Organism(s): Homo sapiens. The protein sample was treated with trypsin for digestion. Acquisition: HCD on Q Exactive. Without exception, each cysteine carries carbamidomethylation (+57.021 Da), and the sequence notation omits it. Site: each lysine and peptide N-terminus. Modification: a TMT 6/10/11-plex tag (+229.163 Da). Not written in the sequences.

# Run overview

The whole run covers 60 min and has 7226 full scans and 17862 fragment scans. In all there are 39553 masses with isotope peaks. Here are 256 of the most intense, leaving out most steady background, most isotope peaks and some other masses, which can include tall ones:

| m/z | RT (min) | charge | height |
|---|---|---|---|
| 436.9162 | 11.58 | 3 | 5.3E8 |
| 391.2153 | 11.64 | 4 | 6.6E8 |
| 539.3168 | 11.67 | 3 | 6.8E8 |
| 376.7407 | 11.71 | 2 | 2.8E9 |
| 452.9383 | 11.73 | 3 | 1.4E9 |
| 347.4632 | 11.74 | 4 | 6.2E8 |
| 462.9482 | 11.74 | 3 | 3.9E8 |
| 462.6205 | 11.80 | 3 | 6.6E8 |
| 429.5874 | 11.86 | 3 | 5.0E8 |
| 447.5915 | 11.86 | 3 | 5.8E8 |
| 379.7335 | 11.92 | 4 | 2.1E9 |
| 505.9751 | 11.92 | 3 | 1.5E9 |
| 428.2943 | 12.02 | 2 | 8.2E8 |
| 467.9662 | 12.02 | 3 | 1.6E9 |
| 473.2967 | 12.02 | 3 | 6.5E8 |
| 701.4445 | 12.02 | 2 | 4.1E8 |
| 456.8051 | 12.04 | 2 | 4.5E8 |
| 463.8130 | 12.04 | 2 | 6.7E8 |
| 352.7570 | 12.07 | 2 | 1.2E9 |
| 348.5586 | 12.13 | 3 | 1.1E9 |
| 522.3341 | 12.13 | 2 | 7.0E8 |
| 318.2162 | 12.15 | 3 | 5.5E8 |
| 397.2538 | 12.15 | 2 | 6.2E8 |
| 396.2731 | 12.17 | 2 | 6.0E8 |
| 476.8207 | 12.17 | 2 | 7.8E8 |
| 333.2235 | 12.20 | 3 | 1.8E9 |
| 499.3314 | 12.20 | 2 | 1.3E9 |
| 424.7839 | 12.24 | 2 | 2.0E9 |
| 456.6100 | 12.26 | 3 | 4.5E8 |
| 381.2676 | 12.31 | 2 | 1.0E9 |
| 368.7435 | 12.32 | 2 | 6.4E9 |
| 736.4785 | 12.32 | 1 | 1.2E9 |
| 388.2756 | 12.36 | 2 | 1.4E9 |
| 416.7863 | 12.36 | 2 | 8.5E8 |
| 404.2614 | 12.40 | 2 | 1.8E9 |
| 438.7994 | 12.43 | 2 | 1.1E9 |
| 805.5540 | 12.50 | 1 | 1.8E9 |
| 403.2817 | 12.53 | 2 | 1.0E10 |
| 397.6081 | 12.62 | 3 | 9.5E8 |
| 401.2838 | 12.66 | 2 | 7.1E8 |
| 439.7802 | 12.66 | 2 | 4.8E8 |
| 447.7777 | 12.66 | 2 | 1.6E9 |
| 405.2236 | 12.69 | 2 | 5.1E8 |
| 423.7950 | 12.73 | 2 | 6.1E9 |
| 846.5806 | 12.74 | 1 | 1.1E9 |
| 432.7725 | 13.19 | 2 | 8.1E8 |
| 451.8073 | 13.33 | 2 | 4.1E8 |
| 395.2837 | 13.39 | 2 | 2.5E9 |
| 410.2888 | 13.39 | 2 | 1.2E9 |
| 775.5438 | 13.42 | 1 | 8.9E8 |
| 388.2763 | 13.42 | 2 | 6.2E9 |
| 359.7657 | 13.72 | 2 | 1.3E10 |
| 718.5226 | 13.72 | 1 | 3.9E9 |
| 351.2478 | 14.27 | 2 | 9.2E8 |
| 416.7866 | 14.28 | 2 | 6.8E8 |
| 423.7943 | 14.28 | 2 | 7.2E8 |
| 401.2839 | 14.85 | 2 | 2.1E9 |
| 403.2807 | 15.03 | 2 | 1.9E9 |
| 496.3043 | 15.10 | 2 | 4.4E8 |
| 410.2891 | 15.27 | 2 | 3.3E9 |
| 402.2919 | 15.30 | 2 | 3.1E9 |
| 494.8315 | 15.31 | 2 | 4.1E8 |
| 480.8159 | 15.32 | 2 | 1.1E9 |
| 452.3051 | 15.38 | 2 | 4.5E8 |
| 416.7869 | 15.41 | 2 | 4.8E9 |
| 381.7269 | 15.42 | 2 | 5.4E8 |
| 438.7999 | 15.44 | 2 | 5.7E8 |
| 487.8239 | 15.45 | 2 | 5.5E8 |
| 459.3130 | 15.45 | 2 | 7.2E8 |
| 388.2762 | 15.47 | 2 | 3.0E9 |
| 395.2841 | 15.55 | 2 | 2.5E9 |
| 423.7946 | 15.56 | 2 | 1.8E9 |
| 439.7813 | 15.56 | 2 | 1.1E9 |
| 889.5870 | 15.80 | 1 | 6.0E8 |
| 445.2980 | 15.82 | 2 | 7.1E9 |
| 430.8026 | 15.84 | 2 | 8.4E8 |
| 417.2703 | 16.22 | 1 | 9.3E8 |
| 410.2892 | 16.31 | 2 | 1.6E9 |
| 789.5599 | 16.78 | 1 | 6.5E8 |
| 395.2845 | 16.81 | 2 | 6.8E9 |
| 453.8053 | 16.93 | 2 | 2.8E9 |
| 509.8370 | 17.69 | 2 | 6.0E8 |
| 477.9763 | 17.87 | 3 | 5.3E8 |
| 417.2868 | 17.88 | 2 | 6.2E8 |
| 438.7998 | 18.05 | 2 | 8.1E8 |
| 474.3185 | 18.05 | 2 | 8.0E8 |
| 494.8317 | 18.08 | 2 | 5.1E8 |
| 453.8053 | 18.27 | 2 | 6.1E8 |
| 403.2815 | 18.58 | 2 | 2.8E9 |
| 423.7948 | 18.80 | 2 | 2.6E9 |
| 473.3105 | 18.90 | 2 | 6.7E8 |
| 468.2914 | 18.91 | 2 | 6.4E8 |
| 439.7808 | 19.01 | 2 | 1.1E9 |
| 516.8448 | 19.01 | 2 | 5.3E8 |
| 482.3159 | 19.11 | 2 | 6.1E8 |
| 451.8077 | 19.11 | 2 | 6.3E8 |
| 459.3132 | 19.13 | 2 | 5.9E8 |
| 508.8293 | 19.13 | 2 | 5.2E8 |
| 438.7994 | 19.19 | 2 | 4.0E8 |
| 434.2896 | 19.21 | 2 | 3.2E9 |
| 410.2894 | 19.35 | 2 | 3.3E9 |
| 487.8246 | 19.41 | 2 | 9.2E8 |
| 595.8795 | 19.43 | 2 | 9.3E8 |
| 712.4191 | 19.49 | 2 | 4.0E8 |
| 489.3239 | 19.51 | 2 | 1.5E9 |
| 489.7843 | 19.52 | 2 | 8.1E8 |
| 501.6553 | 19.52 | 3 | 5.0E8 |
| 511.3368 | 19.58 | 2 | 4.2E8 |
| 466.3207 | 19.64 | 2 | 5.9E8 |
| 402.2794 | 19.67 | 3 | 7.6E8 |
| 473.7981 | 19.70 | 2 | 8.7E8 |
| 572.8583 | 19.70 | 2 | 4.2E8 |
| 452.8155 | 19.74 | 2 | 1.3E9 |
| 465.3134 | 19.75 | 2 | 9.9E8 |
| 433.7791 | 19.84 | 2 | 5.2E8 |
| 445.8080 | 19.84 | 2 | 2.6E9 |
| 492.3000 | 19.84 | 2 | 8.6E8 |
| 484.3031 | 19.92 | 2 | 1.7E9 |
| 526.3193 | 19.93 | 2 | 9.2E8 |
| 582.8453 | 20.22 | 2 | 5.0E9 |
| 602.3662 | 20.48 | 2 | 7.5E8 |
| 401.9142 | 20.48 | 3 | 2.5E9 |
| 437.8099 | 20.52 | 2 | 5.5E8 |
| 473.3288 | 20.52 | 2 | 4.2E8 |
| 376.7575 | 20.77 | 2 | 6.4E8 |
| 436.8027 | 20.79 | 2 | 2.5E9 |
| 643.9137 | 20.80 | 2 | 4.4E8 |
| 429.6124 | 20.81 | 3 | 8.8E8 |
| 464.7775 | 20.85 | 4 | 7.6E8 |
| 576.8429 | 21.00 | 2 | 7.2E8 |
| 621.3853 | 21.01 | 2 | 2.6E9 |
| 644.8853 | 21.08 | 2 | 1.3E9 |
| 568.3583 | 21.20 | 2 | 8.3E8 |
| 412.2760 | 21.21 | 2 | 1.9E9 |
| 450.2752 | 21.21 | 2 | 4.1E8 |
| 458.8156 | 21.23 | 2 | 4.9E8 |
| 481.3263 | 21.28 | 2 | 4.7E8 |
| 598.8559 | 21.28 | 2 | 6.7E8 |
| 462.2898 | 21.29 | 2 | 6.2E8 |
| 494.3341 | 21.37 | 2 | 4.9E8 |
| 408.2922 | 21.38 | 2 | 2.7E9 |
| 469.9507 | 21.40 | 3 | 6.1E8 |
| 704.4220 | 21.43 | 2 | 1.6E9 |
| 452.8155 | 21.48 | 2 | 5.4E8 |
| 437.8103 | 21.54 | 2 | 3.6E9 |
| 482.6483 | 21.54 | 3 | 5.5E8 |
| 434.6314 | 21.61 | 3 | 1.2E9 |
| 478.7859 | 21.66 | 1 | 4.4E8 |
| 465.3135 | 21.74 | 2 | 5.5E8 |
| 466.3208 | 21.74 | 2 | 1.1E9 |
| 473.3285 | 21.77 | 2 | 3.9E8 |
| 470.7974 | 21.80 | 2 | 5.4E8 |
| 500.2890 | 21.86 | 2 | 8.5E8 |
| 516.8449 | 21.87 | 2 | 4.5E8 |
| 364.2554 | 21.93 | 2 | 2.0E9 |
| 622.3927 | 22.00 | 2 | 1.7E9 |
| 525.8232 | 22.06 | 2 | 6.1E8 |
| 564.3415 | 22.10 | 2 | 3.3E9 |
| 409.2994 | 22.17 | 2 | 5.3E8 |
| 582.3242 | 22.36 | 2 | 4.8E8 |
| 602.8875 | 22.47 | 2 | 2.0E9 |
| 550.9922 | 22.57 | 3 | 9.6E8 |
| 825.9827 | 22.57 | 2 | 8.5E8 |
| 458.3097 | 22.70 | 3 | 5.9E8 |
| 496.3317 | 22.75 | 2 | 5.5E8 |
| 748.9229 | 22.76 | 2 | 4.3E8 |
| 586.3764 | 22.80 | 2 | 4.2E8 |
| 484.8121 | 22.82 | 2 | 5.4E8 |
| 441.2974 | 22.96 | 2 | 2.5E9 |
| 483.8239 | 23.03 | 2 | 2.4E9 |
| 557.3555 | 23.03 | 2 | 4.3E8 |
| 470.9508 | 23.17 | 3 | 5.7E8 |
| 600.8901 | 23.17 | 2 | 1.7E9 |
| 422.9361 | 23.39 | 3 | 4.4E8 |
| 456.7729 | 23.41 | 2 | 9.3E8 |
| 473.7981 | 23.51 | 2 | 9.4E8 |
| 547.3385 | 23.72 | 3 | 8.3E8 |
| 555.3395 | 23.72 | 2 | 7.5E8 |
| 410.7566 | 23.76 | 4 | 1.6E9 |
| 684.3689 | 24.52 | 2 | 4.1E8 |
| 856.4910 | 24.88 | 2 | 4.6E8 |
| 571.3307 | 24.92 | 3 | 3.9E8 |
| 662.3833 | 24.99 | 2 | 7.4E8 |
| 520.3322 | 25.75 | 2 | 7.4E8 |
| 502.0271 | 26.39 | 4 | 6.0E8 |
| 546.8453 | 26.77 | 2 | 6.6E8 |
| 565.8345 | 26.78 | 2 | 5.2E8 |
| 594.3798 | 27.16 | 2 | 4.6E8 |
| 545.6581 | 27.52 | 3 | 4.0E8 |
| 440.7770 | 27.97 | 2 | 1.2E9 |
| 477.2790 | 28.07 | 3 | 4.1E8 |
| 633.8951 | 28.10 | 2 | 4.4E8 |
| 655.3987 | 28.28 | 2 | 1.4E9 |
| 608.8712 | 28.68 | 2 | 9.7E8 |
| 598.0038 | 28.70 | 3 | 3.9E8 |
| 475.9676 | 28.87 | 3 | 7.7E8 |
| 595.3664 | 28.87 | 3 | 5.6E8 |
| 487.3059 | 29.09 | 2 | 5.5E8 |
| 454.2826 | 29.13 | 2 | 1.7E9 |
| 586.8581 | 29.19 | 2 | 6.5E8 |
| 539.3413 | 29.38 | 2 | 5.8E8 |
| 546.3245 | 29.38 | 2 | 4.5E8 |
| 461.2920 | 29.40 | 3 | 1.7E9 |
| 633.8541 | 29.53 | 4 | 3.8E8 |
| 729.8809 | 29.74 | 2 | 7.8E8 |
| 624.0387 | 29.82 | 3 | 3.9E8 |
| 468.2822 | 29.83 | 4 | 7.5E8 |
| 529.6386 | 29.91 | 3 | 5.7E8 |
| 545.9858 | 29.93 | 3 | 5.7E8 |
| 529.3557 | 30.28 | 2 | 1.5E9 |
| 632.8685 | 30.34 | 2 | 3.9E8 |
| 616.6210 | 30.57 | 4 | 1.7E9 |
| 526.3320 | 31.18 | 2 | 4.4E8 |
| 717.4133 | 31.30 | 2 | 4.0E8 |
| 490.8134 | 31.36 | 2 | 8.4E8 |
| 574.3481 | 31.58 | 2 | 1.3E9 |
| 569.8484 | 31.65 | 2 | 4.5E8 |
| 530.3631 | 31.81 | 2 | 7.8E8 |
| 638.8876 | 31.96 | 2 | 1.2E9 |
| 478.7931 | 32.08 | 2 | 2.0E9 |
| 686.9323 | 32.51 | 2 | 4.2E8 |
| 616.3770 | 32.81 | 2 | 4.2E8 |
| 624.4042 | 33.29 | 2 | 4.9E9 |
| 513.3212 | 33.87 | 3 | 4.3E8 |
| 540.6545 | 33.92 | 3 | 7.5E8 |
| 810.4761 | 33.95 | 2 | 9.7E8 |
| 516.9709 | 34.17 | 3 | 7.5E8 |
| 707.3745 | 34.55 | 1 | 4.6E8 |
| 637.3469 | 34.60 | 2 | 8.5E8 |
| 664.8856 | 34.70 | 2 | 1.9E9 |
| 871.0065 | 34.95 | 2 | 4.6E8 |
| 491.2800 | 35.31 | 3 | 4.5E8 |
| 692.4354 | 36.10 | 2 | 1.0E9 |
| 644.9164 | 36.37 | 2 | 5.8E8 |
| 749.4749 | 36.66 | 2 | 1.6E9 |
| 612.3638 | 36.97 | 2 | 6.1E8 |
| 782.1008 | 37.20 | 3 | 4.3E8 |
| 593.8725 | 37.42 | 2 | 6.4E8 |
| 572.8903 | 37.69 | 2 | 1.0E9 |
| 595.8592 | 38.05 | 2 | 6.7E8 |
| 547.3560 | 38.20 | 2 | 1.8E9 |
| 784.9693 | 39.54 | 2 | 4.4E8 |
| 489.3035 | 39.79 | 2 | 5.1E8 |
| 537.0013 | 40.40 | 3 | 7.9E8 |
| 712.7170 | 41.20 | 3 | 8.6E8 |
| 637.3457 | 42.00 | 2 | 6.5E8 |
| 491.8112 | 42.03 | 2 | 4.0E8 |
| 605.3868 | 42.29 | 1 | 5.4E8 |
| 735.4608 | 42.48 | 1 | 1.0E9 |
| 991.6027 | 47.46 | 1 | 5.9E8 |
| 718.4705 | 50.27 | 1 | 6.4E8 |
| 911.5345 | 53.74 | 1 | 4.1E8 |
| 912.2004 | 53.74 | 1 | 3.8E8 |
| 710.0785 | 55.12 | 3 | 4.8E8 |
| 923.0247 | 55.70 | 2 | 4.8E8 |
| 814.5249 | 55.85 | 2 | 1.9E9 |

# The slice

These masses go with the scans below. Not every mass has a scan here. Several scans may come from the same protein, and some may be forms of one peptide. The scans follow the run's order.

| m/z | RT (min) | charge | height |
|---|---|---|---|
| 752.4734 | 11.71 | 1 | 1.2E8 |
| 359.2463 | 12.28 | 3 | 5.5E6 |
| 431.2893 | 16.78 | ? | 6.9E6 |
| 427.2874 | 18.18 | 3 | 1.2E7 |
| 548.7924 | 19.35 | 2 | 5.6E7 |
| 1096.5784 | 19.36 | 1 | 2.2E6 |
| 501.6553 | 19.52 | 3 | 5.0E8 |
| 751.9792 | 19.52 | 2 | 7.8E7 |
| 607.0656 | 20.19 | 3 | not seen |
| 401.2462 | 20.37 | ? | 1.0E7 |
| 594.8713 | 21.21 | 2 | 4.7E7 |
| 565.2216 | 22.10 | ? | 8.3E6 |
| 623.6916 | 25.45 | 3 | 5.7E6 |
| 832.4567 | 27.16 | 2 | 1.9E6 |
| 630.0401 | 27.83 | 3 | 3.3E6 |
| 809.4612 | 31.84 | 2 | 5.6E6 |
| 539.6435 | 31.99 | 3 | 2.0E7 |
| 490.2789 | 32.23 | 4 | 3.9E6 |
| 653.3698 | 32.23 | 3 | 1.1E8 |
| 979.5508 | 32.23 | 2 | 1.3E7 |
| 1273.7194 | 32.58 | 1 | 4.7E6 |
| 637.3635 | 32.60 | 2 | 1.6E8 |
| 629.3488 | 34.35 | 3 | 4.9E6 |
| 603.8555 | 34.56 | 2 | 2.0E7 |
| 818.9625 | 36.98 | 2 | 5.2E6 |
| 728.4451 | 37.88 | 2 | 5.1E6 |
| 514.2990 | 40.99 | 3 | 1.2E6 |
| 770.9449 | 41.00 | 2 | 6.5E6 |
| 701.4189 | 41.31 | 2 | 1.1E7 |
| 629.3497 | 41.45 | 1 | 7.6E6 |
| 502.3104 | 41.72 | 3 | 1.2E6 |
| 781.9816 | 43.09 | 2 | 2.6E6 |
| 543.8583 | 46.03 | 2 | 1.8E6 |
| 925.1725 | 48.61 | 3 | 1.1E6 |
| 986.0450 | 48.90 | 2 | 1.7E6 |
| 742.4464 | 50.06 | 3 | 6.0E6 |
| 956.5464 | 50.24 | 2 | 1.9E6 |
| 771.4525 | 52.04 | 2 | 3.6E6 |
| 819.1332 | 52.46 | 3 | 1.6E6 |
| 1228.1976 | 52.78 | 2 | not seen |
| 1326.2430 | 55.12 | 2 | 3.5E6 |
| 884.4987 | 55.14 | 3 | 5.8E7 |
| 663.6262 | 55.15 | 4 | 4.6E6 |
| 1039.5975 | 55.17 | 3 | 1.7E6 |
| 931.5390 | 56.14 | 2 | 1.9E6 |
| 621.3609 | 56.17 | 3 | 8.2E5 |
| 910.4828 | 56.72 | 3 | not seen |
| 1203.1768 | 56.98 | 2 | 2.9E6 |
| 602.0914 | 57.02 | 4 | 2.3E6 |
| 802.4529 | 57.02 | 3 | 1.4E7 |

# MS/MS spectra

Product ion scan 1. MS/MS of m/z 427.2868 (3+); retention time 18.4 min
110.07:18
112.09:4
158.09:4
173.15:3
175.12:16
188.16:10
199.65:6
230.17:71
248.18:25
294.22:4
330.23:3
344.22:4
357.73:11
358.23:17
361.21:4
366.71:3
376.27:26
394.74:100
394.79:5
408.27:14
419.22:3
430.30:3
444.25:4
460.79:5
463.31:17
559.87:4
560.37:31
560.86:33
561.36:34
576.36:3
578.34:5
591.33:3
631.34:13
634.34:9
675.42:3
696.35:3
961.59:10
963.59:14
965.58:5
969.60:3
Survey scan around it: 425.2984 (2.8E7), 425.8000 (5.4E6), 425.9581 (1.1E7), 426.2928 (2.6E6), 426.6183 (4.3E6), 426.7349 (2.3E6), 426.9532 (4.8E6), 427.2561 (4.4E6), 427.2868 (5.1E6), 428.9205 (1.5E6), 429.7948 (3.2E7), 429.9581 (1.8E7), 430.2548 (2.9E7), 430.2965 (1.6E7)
Annotated peaks: nothing assigned
Best match: unknown

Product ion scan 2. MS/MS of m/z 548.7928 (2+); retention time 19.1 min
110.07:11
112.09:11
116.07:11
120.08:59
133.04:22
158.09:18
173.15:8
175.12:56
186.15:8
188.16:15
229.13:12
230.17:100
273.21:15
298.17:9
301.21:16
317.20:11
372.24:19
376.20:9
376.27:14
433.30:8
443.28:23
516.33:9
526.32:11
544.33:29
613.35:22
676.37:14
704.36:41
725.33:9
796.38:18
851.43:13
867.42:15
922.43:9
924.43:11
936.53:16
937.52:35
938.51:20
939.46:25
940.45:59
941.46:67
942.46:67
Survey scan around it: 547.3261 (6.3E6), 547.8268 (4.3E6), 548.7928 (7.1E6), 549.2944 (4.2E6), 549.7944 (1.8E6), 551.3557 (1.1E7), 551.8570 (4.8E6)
Annotated peaks:
230.17  cleaved tag
120.08  Imm-F
175.12  y1+
704.36  b5+
544.33  b4+
443.28  b3+
133.04  Imm-C(cam)
372.24  b2+
796.38  y7+
158.09  y1-NH3+
301.21  b1+
273.21  a1+
676.37  a5+
851.43  b6+
229.13  y2-NH3+
112.09  Imm-R-NH3
526.32  b4-H2O+
725.33  y6+
376.20  y3-NH3+
516.33  a4+
Best match: AAATCFAR [99%]

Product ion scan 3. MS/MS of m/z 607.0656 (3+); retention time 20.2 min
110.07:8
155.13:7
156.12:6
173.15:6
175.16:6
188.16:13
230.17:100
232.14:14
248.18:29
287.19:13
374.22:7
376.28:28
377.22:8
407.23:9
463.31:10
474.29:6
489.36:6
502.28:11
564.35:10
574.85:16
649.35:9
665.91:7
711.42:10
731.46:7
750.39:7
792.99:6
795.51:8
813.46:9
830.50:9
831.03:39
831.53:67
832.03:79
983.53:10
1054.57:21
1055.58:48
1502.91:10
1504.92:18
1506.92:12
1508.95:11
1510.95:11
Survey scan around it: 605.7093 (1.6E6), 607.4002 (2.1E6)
Annotated peaks:
230.17  cleaved tag
376.28  y1+
665.91  b5++
489.36  y2+
Best match: KKEEQLK [35%]; alternatively KKEADAIK [5%]

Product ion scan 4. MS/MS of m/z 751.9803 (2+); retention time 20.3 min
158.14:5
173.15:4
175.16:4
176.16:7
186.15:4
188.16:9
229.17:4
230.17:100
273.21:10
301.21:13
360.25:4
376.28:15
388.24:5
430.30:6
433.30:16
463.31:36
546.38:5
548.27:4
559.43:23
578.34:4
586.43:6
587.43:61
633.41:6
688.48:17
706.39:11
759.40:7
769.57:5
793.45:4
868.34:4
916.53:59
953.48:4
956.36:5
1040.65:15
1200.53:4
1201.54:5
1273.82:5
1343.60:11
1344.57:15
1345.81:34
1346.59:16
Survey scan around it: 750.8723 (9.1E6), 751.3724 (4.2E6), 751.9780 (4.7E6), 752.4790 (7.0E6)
Annotated peaks:
230.17  cleaved tag
587.43  b1+
916.53  y7+
463.31  y2+
559.43  a1+
376.28  y1+
1040.65  b6+
706.39  y5+
769.57  a3+
578.34  y3+
Best match: KPIGADSK [99%]
Likely co-fragmented peptide: ASCCCSLGK, 2+, precursor 750.87. Ions: b2+ 388.24, y2+ 433.30, y3+ 546.38, b3+ 548.27, y4+ 633.41, y5+ 793.45, b5+ 868.34, y6+ 953.48, y8+ 1200.53

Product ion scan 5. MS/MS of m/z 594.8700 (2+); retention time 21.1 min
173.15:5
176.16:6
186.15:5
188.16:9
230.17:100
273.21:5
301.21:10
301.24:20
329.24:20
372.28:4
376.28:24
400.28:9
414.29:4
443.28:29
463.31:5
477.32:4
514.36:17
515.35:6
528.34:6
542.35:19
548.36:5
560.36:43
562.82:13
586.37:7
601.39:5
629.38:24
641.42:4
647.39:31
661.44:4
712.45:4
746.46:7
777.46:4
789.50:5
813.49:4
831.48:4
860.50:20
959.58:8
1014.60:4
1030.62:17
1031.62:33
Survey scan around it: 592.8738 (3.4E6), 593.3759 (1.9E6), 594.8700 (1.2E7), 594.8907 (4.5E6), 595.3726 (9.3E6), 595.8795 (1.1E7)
Annotated peaks:
230.17  cleaved tag
560.36  y3+
647.39  y4+
443.28  b2+
629.38  b4+
376.28  y1+
329.24  b1+
301.24  a1+
860.50  y6+
542.35  b3+
514.36  a3+
746.46  y5+
601.39  a4+
463.31  y2+
Best match: VNVSPSK [99%]

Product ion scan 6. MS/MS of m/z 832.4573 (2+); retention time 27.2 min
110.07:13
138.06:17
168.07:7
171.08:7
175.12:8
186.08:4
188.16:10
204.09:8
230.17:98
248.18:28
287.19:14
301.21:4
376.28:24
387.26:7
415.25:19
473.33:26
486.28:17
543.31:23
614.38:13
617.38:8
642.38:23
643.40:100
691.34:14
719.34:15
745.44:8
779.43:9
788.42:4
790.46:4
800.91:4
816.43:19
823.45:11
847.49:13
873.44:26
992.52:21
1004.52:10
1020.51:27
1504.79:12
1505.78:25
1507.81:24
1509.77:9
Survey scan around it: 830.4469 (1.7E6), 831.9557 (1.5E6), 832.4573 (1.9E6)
Annotated peaks:
230.17  cleaved tag
473.33  y2+
376.28  y1+
543.31  b3+
415.25  b2+
287.19  b1+
823.45  prec-NH3++
387.26  a2+
Best match: GQQM(+15.99)LARCPK at M+1 [40%]; alternatively GQQ(+0.98)M(+15.99)LARCPK [20%]

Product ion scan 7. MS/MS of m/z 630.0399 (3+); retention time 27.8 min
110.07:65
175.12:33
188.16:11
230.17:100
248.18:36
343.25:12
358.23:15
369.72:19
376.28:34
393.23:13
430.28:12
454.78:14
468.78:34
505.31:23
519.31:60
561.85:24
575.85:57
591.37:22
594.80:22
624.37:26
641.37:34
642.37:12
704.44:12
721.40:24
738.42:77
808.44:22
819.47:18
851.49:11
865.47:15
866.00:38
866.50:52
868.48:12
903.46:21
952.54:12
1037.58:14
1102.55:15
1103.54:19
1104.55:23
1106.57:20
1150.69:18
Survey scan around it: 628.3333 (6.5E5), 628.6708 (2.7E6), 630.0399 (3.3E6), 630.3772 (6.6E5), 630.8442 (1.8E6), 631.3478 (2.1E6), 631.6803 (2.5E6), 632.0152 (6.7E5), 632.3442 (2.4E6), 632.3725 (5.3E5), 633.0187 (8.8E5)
Annotated peaks:
230.17  cleaved tag
738.42  y7+
519.31  b5++
575.85  b6++
468.78  b4++
641.37  y6+
175.12  y1+
624.37  b7++
721.40  y7-NH3+
369.72  y7++
1150.69  b6+
393.23  b1+
Best match: YKGETLPPVGVNR [99%]

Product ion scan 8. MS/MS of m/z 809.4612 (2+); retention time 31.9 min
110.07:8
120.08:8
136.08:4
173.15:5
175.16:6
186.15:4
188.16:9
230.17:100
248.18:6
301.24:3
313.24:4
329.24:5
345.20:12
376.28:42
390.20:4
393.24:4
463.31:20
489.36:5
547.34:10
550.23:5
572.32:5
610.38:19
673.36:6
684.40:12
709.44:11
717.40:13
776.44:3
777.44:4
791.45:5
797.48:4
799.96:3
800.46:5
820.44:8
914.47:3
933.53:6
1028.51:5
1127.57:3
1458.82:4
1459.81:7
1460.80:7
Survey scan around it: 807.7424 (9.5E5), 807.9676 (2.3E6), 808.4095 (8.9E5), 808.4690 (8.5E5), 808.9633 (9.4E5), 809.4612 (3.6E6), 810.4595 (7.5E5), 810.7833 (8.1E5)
Annotated peaks:
230.17  cleaved tag
376.28  y1+
345.20  b1+
684.40  y4+
547.34  y3+
120.08  Imm-F
820.44  b5+
110.07  Imm-H
933.53  b6+
572.32  b3+
800.46  prec-H2O++ iso1
797.48  y5+
799.96  prec-H2O++
Best match: DINTFIHGNK at M+1 [99%]

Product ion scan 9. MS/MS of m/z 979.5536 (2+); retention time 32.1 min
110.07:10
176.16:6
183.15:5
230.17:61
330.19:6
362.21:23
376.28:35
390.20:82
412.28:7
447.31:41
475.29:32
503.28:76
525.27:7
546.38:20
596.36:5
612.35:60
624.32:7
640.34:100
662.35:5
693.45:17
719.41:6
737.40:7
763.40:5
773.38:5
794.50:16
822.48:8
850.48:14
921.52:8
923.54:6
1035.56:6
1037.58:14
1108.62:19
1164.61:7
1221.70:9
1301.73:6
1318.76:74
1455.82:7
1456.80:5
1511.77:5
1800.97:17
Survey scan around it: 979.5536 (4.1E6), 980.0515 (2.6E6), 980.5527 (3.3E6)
Annotated peaks:
640.34  b3+
390.20  b1+
503.28  b2+
1318.76  y10+
230.17  cleaved tag
612.35  a3+
447.31  y2+
376.28  y1+
475.29  a2+
362.21  a1+
546.38  y3+
1108.62  y8+
693.45  y4+
794.50  y5+
1037.58  y7+
850.48  b5+
110.07  Imm-H
1221.70  y9+
921.52  b6+
822.48  a5+
1455.82  y11+
525.27  internal-PLANE
737.40  b4+
1164.61  b8+
624.32  b9-H2O++
719.41  y11-H2O++
923.54  y6+
1035.56  b7+
1301.73  y10-NH3+
Best match: CLHPLANETFVAK [99%]

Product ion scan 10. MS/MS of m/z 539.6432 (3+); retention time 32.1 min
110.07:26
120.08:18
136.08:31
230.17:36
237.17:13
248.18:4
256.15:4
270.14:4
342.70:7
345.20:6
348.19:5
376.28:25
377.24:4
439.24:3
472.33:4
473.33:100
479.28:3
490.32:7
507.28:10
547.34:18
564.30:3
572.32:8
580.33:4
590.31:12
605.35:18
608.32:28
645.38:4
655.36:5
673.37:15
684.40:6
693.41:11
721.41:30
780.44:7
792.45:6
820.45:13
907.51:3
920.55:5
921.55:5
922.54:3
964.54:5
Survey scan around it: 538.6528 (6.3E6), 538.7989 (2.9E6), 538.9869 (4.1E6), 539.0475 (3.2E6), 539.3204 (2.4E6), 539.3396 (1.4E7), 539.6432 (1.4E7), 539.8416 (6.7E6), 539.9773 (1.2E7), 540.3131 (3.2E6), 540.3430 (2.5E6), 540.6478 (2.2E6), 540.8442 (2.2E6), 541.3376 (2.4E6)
Annotated peaks:
230.17  cleaved tag
110.07  Imm-H
376.28  y1+
547.34  y3+
120.08  Imm-F
673.37  b4+
820.45  b5+
572.32  b3+
342.70  y4++
490.32  y2+
345.20  b1+
684.40  y4+
655.36  b4-H2O+
580.33  y8++
645.38  a4+
564.30  b8++
Best match: DINTFIHGNK [99%]

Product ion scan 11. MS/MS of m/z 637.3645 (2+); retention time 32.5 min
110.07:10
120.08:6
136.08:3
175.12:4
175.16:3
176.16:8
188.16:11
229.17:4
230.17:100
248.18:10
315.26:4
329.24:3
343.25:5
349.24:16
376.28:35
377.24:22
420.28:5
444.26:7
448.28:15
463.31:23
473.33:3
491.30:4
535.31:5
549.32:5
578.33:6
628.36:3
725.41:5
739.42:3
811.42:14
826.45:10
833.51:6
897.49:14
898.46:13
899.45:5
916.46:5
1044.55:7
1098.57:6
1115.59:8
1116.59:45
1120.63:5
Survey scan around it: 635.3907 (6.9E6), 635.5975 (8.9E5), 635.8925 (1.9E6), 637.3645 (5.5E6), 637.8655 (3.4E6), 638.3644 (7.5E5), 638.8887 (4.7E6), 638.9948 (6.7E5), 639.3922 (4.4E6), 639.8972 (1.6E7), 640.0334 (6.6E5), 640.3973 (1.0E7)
Annotated peaks:
230.17  cleaved tag
376.28  y1+
377.24  b1+
349.24  a1+
448.28  b2+
897.49  y6+
898.46  b6+
826.45  y5+
120.08  Imm-F
535.31  b3+
420.28  a2+
491.30  y2+
739.42  y4+
628.36  prec-H2O++
Best match: FASTFDK [95%]

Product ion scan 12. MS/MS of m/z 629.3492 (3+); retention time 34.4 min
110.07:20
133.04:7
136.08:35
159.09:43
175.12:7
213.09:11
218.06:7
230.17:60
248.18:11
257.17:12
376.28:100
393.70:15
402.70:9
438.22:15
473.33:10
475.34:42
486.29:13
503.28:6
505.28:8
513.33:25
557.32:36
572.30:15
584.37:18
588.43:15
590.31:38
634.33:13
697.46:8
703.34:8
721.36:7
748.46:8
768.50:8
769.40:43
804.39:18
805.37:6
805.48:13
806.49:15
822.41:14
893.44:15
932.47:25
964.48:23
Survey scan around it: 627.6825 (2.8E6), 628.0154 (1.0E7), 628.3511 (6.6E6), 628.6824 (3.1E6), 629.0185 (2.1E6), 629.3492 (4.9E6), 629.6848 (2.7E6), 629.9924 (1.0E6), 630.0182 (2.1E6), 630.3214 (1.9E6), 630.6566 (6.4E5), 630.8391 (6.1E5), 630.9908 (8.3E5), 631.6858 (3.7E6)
Annotated peaks:
376.28  y1+
230.17  cleaved tag
769.40  b7+
159.09  Imm-W
557.32  b5+
136.08  Imm-Y
932.47  b8+
513.33  y2+
110.07  Imm-H
584.37  y3+
486.29  b4+
257.17  y2++
213.09  internal-PD
697.46  y4+
Best match: AGGAAPDYWALAHK [99%]
Likely co-fragmented peptide: STSESTAALGCLVK, 3+, precursor 628.02. Ions: y2+ 475.34, b3+ 505.28, y3+ 588.43, b4+ 634.33, b5+ 721.36, y4+ 748.46, y5+ 805.48, b6+ 822.41, b7+ 893.44, b8+ 964.48

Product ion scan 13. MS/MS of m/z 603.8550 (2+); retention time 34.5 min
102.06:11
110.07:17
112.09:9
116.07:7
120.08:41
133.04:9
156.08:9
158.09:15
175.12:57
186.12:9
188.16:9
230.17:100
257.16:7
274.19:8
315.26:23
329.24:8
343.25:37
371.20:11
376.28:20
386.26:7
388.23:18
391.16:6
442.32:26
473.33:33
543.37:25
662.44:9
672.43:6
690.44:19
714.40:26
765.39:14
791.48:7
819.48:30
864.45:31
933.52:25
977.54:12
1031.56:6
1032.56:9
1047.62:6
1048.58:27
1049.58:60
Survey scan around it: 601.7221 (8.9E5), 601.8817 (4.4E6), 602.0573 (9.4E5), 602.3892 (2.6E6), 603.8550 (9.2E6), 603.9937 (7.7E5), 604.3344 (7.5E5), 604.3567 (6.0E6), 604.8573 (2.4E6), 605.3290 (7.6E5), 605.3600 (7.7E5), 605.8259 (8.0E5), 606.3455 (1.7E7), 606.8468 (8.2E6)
Annotated peaks:
230.17  cleaved tag
175.12  y1+
120.08  Imm-F
343.25  b1+
864.45  y7+
819.48  b5+
442.32  b2+
543.37  b3+
933.52  b6+
315.26  a1+
690.44  b4+
388.23  y3+
158.09  y1-NH3+
765.39  y6+
102.06  Imm-E
371.20  y3-NH3+
662.44  a4+
112.09  Imm-R-NH3
274.19  y2+
791.48  a5+
257.16  y2-NH3+
672.43  b4-H2O+
391.16  internal-FEN
Best match: LVTFENVR [99%]

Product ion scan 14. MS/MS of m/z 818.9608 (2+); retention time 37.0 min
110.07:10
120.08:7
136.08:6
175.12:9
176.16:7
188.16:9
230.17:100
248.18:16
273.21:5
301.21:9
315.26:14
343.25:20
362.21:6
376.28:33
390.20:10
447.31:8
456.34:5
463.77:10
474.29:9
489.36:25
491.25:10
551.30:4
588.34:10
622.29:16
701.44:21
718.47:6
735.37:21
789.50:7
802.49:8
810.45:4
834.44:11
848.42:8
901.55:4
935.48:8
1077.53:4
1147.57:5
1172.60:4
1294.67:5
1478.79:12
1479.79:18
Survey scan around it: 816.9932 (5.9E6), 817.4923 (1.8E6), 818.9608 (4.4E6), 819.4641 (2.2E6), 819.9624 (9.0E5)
Annotated peaks:
230.17  cleaved tag
376.28  y1+
701.44  y5-NH3+
343.25  b1+
315.26  a1+
588.34  b3+
474.29  b2+
848.42  b5+
447.31  y2+
789.50  y6+
718.47  y5+
1294.67  y10+
810.45  prec-NH3++
1172.60  b9-H2O+
1077.53  b8+
Best match: IMNMEAGTLAK [98%]
Likely co-fragmented peptide: CTMLVTPDLK, 2+, precursor 818.46. Ions: y2+ 489.36, b2+ 491.25, b3+ 622.29, b4+ 735.37, y5+ 802.49, b5+ 834.44, y6+ 901.55, b6+ 935.48, b8+ 1147.57

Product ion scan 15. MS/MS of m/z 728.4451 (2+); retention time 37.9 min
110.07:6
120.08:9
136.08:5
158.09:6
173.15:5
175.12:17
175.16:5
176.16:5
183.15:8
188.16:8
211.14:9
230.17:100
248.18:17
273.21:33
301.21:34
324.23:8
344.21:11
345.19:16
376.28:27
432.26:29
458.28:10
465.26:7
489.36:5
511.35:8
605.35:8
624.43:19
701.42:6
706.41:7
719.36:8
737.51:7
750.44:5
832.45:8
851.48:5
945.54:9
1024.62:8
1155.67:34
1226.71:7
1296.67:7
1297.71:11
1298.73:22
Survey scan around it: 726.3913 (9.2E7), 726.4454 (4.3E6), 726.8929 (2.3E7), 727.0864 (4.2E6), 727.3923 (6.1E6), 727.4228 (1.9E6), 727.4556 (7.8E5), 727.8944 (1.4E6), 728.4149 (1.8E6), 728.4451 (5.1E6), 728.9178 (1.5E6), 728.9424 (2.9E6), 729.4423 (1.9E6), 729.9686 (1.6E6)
Annotated peaks:
230.17  cleaved tag
301.21  b1+
1155.67  y11+
273.21  a1+
432.26  y4+
624.43  b4+
175.12  y1+
945.54  y9+
511.35  b3+
832.45  y8+
324.23  internal-PIL
1024.62  b8+
737.51  b5+
158.09  y1-NH3+
Best match: APILIATDVASR [90%]

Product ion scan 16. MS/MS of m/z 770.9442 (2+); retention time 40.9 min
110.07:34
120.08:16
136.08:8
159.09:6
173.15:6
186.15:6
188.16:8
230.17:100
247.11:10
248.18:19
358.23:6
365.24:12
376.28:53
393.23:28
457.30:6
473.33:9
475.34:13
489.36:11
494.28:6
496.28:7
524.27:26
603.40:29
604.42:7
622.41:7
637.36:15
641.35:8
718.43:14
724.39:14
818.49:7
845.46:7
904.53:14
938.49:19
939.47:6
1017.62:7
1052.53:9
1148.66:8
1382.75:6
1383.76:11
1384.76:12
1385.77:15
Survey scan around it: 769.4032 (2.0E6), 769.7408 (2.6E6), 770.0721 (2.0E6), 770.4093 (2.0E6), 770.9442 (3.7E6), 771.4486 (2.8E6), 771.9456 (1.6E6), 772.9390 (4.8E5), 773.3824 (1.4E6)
Annotated peaks:
230.17  cleaved tag
376.28  y1+
603.40  y3+
393.23  b1+
524.27  b2+
938.49  b6+
637.36  b3+
718.43  y4+
904.53  y6+
724.39  b4+
365.24  a1+
489.36  y2+
1052.53  b7+
1148.66  y8+
136.08  Imm-Y
1017.62  y7+
496.28  a2+
Best match: YMLSVDNLK [99%]

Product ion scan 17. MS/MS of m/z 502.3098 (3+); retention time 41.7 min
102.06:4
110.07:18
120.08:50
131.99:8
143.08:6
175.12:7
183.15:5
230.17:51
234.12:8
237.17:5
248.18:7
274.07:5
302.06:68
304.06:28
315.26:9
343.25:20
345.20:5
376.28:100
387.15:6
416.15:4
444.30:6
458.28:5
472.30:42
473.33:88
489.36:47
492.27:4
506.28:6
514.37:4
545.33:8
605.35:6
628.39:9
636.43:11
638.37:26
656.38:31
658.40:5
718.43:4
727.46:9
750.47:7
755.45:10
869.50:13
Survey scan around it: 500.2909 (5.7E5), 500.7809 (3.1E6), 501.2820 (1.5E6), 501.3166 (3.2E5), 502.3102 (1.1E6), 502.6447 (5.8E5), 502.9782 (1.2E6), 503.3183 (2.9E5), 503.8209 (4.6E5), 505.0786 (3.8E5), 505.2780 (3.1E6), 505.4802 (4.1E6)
Annotated peaks:
376.28  y1+
230.17  cleaved tag
120.08  Imm-F
489.36  y2+
472.30  b2+
656.38  b4+
638.37  b4-H2O+
343.25  b1+
869.50  b6+
636.43  y3+
755.45  b5+
315.26  a1+
727.46  a5+
628.39  a4+
750.47  y4+
444.30  a2+
102.06  Imm-E
Best match: IEPSVNFLK [99%]

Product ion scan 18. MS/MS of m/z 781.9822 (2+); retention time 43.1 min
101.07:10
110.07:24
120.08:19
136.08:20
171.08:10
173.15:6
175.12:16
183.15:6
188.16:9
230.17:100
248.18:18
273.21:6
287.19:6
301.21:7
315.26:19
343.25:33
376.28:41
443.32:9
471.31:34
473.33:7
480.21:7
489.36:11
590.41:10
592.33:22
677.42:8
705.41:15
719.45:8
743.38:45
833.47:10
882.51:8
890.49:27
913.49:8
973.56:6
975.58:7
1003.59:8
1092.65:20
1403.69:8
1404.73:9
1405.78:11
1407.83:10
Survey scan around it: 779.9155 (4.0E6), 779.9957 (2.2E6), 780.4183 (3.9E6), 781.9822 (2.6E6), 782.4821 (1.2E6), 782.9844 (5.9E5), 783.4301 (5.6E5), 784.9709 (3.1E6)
Annotated peaks:
230.17  cleaved tag
376.28  y1+
471.31  b2+
343.25  b1+
1092.65  y7+
136.08  Imm-Y
315.26  a1+
489.36  y2+
101.07  Imm-Q
590.41  y3+
443.32  a2+
882.51  y5+
719.45  y4+
973.56  b6+
Best match: LQPLYETLK [99%]

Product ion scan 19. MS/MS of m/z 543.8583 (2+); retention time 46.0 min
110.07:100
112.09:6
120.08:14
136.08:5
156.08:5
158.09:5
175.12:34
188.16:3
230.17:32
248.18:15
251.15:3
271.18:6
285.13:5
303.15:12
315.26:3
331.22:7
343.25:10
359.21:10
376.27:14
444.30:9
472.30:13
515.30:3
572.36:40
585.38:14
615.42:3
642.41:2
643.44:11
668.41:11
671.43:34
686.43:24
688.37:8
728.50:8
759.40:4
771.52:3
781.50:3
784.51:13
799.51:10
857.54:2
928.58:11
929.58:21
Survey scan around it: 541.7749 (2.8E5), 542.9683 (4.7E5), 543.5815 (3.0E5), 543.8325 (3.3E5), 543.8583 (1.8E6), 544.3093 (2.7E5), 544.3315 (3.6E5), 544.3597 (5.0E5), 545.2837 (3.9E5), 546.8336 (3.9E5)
Annotated peaks:
175.12  y1+
230.17  cleaved tag
686.43  b4+
585.38  b3+
472.30  b2+
668.41  b4-H2O+
799.51  b5+
359.21  b1+
444.30  a2+
728.50  y6+
331.22  a1+
271.18  y2-NH3+
112.09  Imm-R-NH3
158.09  y1-NH3+
615.42  y5+
781.50  b5-H2O+
771.52  a5+
Best match: ELLTLIR [50%]; alternatively ELLTIIR [50%]

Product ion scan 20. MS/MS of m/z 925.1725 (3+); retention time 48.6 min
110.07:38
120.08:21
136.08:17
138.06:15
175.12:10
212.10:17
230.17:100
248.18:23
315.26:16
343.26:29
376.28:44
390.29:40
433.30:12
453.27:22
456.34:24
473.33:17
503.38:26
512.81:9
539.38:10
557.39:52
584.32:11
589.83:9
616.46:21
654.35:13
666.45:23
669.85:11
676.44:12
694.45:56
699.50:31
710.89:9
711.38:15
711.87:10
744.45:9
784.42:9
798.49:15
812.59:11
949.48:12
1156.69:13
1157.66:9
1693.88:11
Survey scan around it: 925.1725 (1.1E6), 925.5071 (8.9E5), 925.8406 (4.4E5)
Annotated peaks: nothing assigned
Best match: not identified

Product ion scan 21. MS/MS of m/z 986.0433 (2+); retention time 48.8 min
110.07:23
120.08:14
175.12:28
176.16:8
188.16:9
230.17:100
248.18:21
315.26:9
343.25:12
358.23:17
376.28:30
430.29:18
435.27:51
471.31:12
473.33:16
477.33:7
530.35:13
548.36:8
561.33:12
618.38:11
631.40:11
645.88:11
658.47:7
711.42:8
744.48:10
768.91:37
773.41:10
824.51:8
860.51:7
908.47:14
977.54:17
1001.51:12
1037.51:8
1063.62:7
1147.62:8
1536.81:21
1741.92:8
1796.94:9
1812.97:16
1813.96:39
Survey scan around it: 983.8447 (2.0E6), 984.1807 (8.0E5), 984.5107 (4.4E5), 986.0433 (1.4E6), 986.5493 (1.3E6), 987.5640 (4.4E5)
Annotated peaks:
230.17  cleaved tag
435.27  y3+
768.91  b9++
175.12  y1+
1536.81  b9+
120.08  Imm-F
908.47  y7+
645.88  b7++
1037.51  y8+
1063.62  b5+
658.47  b2+
Best match: AKFEELNMDLFR [99%]

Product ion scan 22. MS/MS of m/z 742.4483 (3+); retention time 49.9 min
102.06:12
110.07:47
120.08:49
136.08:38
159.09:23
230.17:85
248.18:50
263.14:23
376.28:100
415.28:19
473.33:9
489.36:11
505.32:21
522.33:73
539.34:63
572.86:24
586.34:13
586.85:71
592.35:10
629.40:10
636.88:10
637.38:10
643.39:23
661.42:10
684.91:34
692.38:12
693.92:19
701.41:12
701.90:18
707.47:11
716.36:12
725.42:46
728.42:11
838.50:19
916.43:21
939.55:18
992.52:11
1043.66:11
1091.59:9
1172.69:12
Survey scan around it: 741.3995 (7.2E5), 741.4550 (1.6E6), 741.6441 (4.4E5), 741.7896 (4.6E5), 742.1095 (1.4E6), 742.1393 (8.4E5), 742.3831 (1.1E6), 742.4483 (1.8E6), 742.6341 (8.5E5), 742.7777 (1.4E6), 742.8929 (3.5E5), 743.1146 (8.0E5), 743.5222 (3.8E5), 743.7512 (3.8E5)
Annotated peaks:
376.28  y1+
230.17  cleaved tag
522.33  b5++
586.85  b6++
539.34  y2+
725.42  y3+
136.08  Imm-Y
684.91  b8-H2O++
643.39  b7++
159.09  Imm-W
838.50  y4+
415.28  b3++
693.92  b8++
939.55  y5+
1172.69  b6+
102.06  Imm-E
1043.66  b5+
Best match: KLEVDEITLWYK at M+1 [99%]

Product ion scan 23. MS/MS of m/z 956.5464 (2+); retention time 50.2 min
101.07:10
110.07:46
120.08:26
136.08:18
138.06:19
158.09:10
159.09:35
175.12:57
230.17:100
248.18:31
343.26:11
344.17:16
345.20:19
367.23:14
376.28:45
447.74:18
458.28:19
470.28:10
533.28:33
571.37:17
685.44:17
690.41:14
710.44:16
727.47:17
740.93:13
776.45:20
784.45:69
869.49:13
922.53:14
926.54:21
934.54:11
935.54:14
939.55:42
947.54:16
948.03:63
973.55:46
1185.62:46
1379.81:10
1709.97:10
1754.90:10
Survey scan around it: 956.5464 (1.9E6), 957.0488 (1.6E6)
Annotated peaks:
230.17  cleaved tag
784.45  y13++
948.03  prec-NH3++
175.12  y1+
973.55  y8+
1185.62  y10+
939.55  b6+
159.09  Imm-W
533.28  y4+
776.45  b12++
345.20  b1+
458.28  b2+
727.47  b4+
571.37  b3+
710.44  b4-NH3+
344.17  y2-NH3+
947.54  prec-H2O++
922.53  b6-NH3+
690.41  b10++
740.93  b11++
869.49  b13++
158.09  y1-NH3+
1379.81  b10+
Best match: DLLRPDVVLETAWR [99%]

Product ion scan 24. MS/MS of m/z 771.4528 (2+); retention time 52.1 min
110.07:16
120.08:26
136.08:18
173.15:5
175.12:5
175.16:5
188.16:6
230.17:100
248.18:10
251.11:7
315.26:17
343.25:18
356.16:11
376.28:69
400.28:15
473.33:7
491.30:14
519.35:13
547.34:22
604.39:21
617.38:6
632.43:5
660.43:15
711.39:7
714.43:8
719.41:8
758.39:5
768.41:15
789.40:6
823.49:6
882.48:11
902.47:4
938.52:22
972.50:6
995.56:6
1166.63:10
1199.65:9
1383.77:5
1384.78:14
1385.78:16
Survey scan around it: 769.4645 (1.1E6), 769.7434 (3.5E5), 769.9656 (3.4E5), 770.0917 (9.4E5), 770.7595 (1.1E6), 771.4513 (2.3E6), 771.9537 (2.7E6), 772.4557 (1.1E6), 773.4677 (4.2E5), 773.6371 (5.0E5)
Annotated peaks:
230.17  cleaved tag
376.28  y1+
120.08  Imm-F
547.34  b3+
938.52  b6+
604.39  y3+
343.25  b1+
136.08  Imm-Y
315.26  a1+
400.28  b2+
660.43  b4+
491.30  y2+
519.35  a3+
882.48  y5+
1166.63  b8+
1199.65  y8+
719.41  y4+
823.49  b5+
995.56  y6+
632.43  a4+
Best match: LGFLYDLDK [99%]

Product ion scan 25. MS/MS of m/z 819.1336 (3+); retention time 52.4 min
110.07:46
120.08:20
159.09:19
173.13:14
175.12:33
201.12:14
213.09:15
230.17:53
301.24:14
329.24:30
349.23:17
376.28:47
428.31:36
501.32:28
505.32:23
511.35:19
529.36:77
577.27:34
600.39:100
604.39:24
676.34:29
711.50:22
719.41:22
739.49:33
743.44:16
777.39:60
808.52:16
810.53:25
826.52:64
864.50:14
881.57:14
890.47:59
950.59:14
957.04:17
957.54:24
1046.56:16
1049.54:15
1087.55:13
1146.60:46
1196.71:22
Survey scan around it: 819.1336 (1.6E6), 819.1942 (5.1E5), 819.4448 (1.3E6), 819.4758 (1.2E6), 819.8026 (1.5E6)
Annotated peaks:
600.39  b4+
230.17  cleaved tag
376.28  y1+
1146.60  y8+
501.32  b3+
810.53  b6+
604.39  y3+
505.32  y2+
1196.71  b10+
719.41  y4+
159.09  Imm-W
1049.54  y7+
881.57  b7+
950.59  b8-H2O+
Best match: GLTVPIASIDIPSGWDVEK [99%]
Likely co-fragmented peptide: VVTPLSPPTNLHLEANPDTGVLTVSWER, 4+, precursor 818.70. Ions: y1+ 175.12, b2+ 428.31, b3+ 529.36, y4+ 577.27, y5+ 676.34, b5+ 739.49, y6+ 777.39, b6+ 826.52, y7+ 890.47, y9+ 1046.56

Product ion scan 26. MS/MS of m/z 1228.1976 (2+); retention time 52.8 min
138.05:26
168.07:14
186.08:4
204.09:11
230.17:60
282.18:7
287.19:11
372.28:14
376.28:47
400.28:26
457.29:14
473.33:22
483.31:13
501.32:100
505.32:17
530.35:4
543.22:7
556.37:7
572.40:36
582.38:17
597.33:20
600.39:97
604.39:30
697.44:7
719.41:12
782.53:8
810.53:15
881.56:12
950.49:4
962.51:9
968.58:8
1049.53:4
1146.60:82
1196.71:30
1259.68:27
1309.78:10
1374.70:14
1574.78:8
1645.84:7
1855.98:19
Same neutral mass as scan 25, at another charge and at about the same time. The peaks in common include scan 25's b7+, b10+, y1+, y2+, y3+, y4+, y7+ and y8+.
Annotated peaks:
501.32  b3+
600.39  b4+
1146.60  y8+
230.17  cleaved tag
376.28  y1+
572.40  a4+
604.39  y3+
1196.71  b10+
1259.68  y9+
400.28  b2+
473.33  a3+
597.33  internal-PIASID
1855.98  y15+
582.38  b4-H2O+
505.32  y2+
810.53  b6+
1374.70  y10+
372.28  a2+
483.31  b3-H2O+
719.41  y4+
881.56  b7+
287.19  b1+
1309.78  b11+
962.51  y6+
968.58  b8+
782.53  a6+
282.18  internal-PIA
697.44  b5+
543.22  internal-PSGWD
1645.84  y13+
1049.53  y7+
Best match: GLTVPIASIDIPSGWDVEK [99%]

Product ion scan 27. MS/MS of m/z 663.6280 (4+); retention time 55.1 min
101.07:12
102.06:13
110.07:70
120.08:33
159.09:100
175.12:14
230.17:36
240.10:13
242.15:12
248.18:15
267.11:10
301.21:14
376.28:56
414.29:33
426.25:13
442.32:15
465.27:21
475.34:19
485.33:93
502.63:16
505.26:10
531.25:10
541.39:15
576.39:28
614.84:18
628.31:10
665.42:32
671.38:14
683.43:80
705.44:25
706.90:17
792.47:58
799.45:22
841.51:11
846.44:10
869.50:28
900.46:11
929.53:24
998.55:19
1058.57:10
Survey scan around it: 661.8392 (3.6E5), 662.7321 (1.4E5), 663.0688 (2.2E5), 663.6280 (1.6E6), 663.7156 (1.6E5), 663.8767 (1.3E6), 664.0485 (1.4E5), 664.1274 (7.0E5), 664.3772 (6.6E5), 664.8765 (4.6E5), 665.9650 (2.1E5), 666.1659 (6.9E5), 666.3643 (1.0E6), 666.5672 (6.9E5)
Annotated peaks:
159.09  Imm-W
485.33  b3+
683.43  b5+
110.07  Imm-H
792.47  y5+
376.28  y1+
230.17  cleaved tag
414.29  b2+
665.42  b5-H2O+
576.39  y3+
869.50  b6+
705.44  y4+
929.53  y6+
465.27  y6++
998.55  b7+
475.34  y2+
614.84  y9++
706.90  y11++
671.38  y10++
301.21  b1+
102.06  Imm-E
242.15  internal-QL
101.07  Imm-Q
841.51  a6+
1058.57  y7+
267.11  internal-EH
Best match: ALAPTWEQLALGLEHSETVK [99%]

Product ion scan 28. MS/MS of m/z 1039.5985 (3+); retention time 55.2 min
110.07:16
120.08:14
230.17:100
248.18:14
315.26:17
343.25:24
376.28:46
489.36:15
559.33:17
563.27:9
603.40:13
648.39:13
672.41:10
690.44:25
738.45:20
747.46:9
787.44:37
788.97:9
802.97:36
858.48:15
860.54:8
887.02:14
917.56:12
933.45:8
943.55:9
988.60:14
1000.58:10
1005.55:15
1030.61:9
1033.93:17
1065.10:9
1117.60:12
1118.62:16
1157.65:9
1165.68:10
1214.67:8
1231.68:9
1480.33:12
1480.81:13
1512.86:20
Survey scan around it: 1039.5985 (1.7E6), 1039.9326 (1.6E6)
Annotated peaks:
230.17  cleaved tag
376.28  y1+
787.44  b5+
802.97  b10++
690.44  y4+
343.25  b1+
1512.86  y12+
738.45  b9++
315.26  a1+
1033.93  prec-NH3+++
559.33  b3+
1118.62  b8+
858.48  b6+
1005.55  b7+
489.36  y2+
988.60  y7+
887.02  b12++
120.08  Imm-F
603.40  y3+
917.56  y6+
672.41  b4+
1000.58  b14++
1165.68  y17++
1231.68  y9+
943.55  b13++
1157.65  b17++
747.46  internal-FLKE
1065.10  b15++
Best match: ISELDAFLKEPALNEANLSNLK [99%]

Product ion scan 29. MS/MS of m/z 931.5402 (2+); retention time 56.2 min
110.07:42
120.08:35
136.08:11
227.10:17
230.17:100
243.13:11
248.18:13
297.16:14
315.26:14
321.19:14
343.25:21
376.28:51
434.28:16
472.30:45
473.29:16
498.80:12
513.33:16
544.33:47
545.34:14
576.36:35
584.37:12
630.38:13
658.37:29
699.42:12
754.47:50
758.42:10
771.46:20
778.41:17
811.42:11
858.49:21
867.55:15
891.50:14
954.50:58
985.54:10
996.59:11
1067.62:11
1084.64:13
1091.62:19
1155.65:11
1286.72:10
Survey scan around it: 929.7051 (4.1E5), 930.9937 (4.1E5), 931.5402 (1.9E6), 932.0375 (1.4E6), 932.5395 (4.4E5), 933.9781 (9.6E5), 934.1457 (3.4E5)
Annotated peaks:
230.17  cleaved tag
376.28  y1+
472.30  b2+
576.36  y3+
658.37  b3+
343.25  b1+
858.49  b5+
771.46  b4+
1091.62  y8+
778.41  y5+
315.26  a1+
891.50  y6+
630.38  a3+
1286.72  b9+
Best match: LEWLSLLSDAEK [99%]

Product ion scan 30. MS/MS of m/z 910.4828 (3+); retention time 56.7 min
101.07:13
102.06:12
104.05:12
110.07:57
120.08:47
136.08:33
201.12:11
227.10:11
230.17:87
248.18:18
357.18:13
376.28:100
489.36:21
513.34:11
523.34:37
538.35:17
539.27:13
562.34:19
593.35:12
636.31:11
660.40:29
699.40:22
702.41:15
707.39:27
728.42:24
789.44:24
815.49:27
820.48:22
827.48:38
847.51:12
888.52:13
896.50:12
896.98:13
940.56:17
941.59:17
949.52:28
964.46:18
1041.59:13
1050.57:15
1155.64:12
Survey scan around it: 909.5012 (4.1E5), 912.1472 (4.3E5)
Annotated peaks:
376.28  y1+
230.17  cleaved tag
110.07  Imm-H
120.08  Imm-F
523.34  y2+
136.08  Imm-Y
660.40  y3+
949.52  b7+
707.39  b5+
789.44  y4+
820.48  b6+
1050.57  b8+
357.18  internal-GGLE
888.52  y5+
102.06  Imm-E
593.35  b3+
201.12  internal-TV
Best match: YTVGGLETFDSLTDLVEHFK [99%]

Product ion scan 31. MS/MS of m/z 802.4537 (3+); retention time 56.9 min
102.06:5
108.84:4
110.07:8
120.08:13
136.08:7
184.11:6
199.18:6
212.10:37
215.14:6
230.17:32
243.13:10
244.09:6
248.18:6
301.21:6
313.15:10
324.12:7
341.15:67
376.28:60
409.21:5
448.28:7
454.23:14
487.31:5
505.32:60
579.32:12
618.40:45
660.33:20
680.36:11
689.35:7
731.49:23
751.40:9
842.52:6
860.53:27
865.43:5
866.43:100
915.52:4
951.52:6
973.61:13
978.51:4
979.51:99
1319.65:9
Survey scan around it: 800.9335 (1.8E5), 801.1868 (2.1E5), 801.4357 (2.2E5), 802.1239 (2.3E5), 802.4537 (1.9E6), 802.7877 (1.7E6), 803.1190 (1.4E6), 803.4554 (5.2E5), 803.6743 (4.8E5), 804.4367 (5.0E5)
Annotated peaks:
866.43  b6+
979.51  b7+
341.15  internal-PNE
505.32  y2+
376.28  y1+
618.40  y3+
212.10  internal-PN
230.17  cleaved tag
860.53  y5+
731.49  y4+
454.23  internal-LPNE
120.08  Imm-F
973.61  y6+
579.32  b3+
680.36  b4+
243.13  internal-EL
751.40  b5+
1319.65  b10+
448.28  b2+
951.52  a7+
215.14  internal-EL-CO
244.09  internal-NE
301.21  b1+
842.52  y5-H2O+
184.11  internal-PN-CO
487.31  y6++
102.06  Imm-E
Best match: AFMTADLPNELIELLEK [99%]

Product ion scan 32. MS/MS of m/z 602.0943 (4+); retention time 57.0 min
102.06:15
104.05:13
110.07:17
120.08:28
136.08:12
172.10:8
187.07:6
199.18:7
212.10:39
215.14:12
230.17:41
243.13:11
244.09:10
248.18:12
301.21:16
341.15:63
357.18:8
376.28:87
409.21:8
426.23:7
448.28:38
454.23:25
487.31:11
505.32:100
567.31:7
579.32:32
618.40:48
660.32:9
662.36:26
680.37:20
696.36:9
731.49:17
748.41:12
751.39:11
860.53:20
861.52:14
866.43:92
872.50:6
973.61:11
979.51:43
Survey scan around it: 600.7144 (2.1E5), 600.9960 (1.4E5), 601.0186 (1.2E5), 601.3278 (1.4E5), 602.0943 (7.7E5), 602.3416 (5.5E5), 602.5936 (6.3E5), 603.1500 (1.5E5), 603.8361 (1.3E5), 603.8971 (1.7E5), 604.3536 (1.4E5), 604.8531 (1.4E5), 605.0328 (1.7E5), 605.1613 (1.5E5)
Same neutral mass as scan 31, in a different charge state and at about the same time. Recurring here: scan 31's b7+, y1+, y2+, y3+, y4+, y5+, y6+ and y6++.
Annotated peaks:
505.32  y2+
866.43  b6+
376.28  y1+
341.15  internal-PNE
618.40  y3+
979.51  b7+
230.17  cleaved tag
212.10  internal-PN
448.28  b2+
579.32  b3+
120.08  Imm-F
662.36  b4-H2O+
454.23  internal-LPNE
680.37  b4+
860.53  y5+
731.49  y4+
301.21  b1+
102.06  Imm-E
104.05  Imm-M
215.14  internal-EL-CO
487.31  y6++
973.61  y6+
243.13  internal-EL
244.09  internal-NE
696.36  internal-PNELIE
357.18  internal-NEL
187.07  internal-AD
Best match: AFMTADLPNELIELLEK [90%]

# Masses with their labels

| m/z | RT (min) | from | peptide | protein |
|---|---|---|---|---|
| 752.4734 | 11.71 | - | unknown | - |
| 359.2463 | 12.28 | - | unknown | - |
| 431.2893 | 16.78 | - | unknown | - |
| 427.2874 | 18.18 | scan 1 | unknown | - |
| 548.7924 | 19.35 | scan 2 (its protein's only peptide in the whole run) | AAATCFAR | PLA2G2A (rests on one peptide) |
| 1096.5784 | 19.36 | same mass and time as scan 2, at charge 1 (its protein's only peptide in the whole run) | AAATCFAR | PLA2G2A (rests on one peptide) |
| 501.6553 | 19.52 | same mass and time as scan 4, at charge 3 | KPIGADSK | FHL1 (or a close relative) |
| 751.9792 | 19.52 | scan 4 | KPIGADSK | FHL1 (or a close relative) |
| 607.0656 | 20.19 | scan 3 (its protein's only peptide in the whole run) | KKEEQLK (only a guess) | SF3B6, if the peptide is right (rests on one peptide) |
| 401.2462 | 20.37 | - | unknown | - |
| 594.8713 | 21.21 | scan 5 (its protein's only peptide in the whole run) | VNVSPSK | HLA-DPB1 (rests on one peptide) |
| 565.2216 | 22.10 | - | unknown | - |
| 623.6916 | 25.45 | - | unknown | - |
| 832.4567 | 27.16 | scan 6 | GQQM(+15.99)LARCPK at M+1 (only a guess) | DST, if the peptide is right |
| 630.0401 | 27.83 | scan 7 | YKGETLPPVGVNR | ACOT1 (or a close relative) |
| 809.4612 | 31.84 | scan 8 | DINTFIHGNK at M+1 | ANG |
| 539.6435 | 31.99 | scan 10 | DINTFIHGNK | ANG |
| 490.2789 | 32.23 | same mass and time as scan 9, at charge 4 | CLHPLANETFVAK | FHL1 (or a close relative) |
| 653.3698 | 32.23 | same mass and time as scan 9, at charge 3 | CLHPLANETFVAK | FHL1 (or a close relative) |
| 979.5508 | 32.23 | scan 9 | CLHPLANETFVAK | FHL1 (or a close relative) |
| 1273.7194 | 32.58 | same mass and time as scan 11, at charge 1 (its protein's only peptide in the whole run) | FASTFDK | SERPINA10 (rests on one peptide) |
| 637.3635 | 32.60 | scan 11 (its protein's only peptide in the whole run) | FASTFDK | SERPINA10 (rests on one peptide) |
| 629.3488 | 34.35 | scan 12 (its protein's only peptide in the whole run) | AGGAAPDYWALAHK | IQSEC1 (rests on one peptide) |
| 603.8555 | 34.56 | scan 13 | LVTFENVR | SEC31A |
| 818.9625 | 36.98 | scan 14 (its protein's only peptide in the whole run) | IMNMEAGTLAK | ACSF2 (rests on one peptide) |
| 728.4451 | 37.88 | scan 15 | APILIATDVASR | DDX17 (or a close relative) |
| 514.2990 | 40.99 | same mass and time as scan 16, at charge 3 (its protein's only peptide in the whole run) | YMLSVDNLK | DNM1 (rests on one peptide) |
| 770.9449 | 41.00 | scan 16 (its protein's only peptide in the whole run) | YMLSVDNLK | DNM1 (rests on one peptide) |
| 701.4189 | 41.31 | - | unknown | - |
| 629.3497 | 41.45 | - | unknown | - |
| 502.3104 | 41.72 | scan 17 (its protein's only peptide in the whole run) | IEPSVNFLK | LMAN2 (rests on one peptide) |
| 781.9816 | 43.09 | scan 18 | LQPLYETLK | DST |
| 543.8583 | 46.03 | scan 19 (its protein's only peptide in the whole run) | ELLTLIR (I or L uncertain) | ACOX1 (or a close relative) (rests on one peptide) |
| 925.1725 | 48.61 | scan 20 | unknown | - |
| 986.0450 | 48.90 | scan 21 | AKFEELNMDLFR | HSPA5 |
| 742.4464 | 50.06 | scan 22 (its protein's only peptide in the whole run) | KLEVDEITLWYK at M+1 | FAP (rests on one peptide) |
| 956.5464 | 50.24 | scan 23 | DLLRPDVVLETAWR | CLTC |
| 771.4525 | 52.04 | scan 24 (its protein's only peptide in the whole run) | LGFLYDLDK | RIPOR1 (rests on one peptide) |
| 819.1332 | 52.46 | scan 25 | GLTVPIASIDIPSGWDVEK | NAXE |
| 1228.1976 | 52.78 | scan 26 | GLTVPIASIDIPSGWDVEK | NAXE |
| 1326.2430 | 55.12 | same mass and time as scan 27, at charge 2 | ALAPTWEQLALGLEHSETVK | TXNDC5 |
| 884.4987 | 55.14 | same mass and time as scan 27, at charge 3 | ALAPTWEQLALGLEHSETVK | TXNDC5 |
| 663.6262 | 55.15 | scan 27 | ALAPTWEQLALGLEHSETVK | TXNDC5 |
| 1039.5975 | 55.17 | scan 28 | ISELDAFLKEPALNEANLSNLK | PSME1 |
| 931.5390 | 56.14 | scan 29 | LEWLSLLSDAEK | ESYT1 |
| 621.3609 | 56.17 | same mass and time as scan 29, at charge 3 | LEWLSLLSDAEK | ESYT1 |
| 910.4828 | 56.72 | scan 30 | YTVGGLETFDSLTDLVEHFK | PTPN6 |
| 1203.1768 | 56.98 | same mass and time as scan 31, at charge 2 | AFMTADLPNELIELLEK | CLTC (or a close relative) |
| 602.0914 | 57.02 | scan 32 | AFMTADLPNELIELLEK | CLTC (or a close relative) |
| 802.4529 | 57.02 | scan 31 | AFMTADLPNELIELLEK | CLTC (or a close relative) |

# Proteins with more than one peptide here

- Scans 4 and 9: 2 peptides of Isoform 1 of Four and a half LIM domains protein 1 (FHL1, Q13642-1). These scans cover residues 45-52 and 71-83 of its 280 residues. Each could also come from a close relative.
- Scans 23, 31 and 32: 2 peptides of Clathrin heavy chain 1 (CLTC, Q00610). These scans cover residues 994-1010 and 1575-1588 of its 1675 residues. 1 of the peptides could also come from a close relative.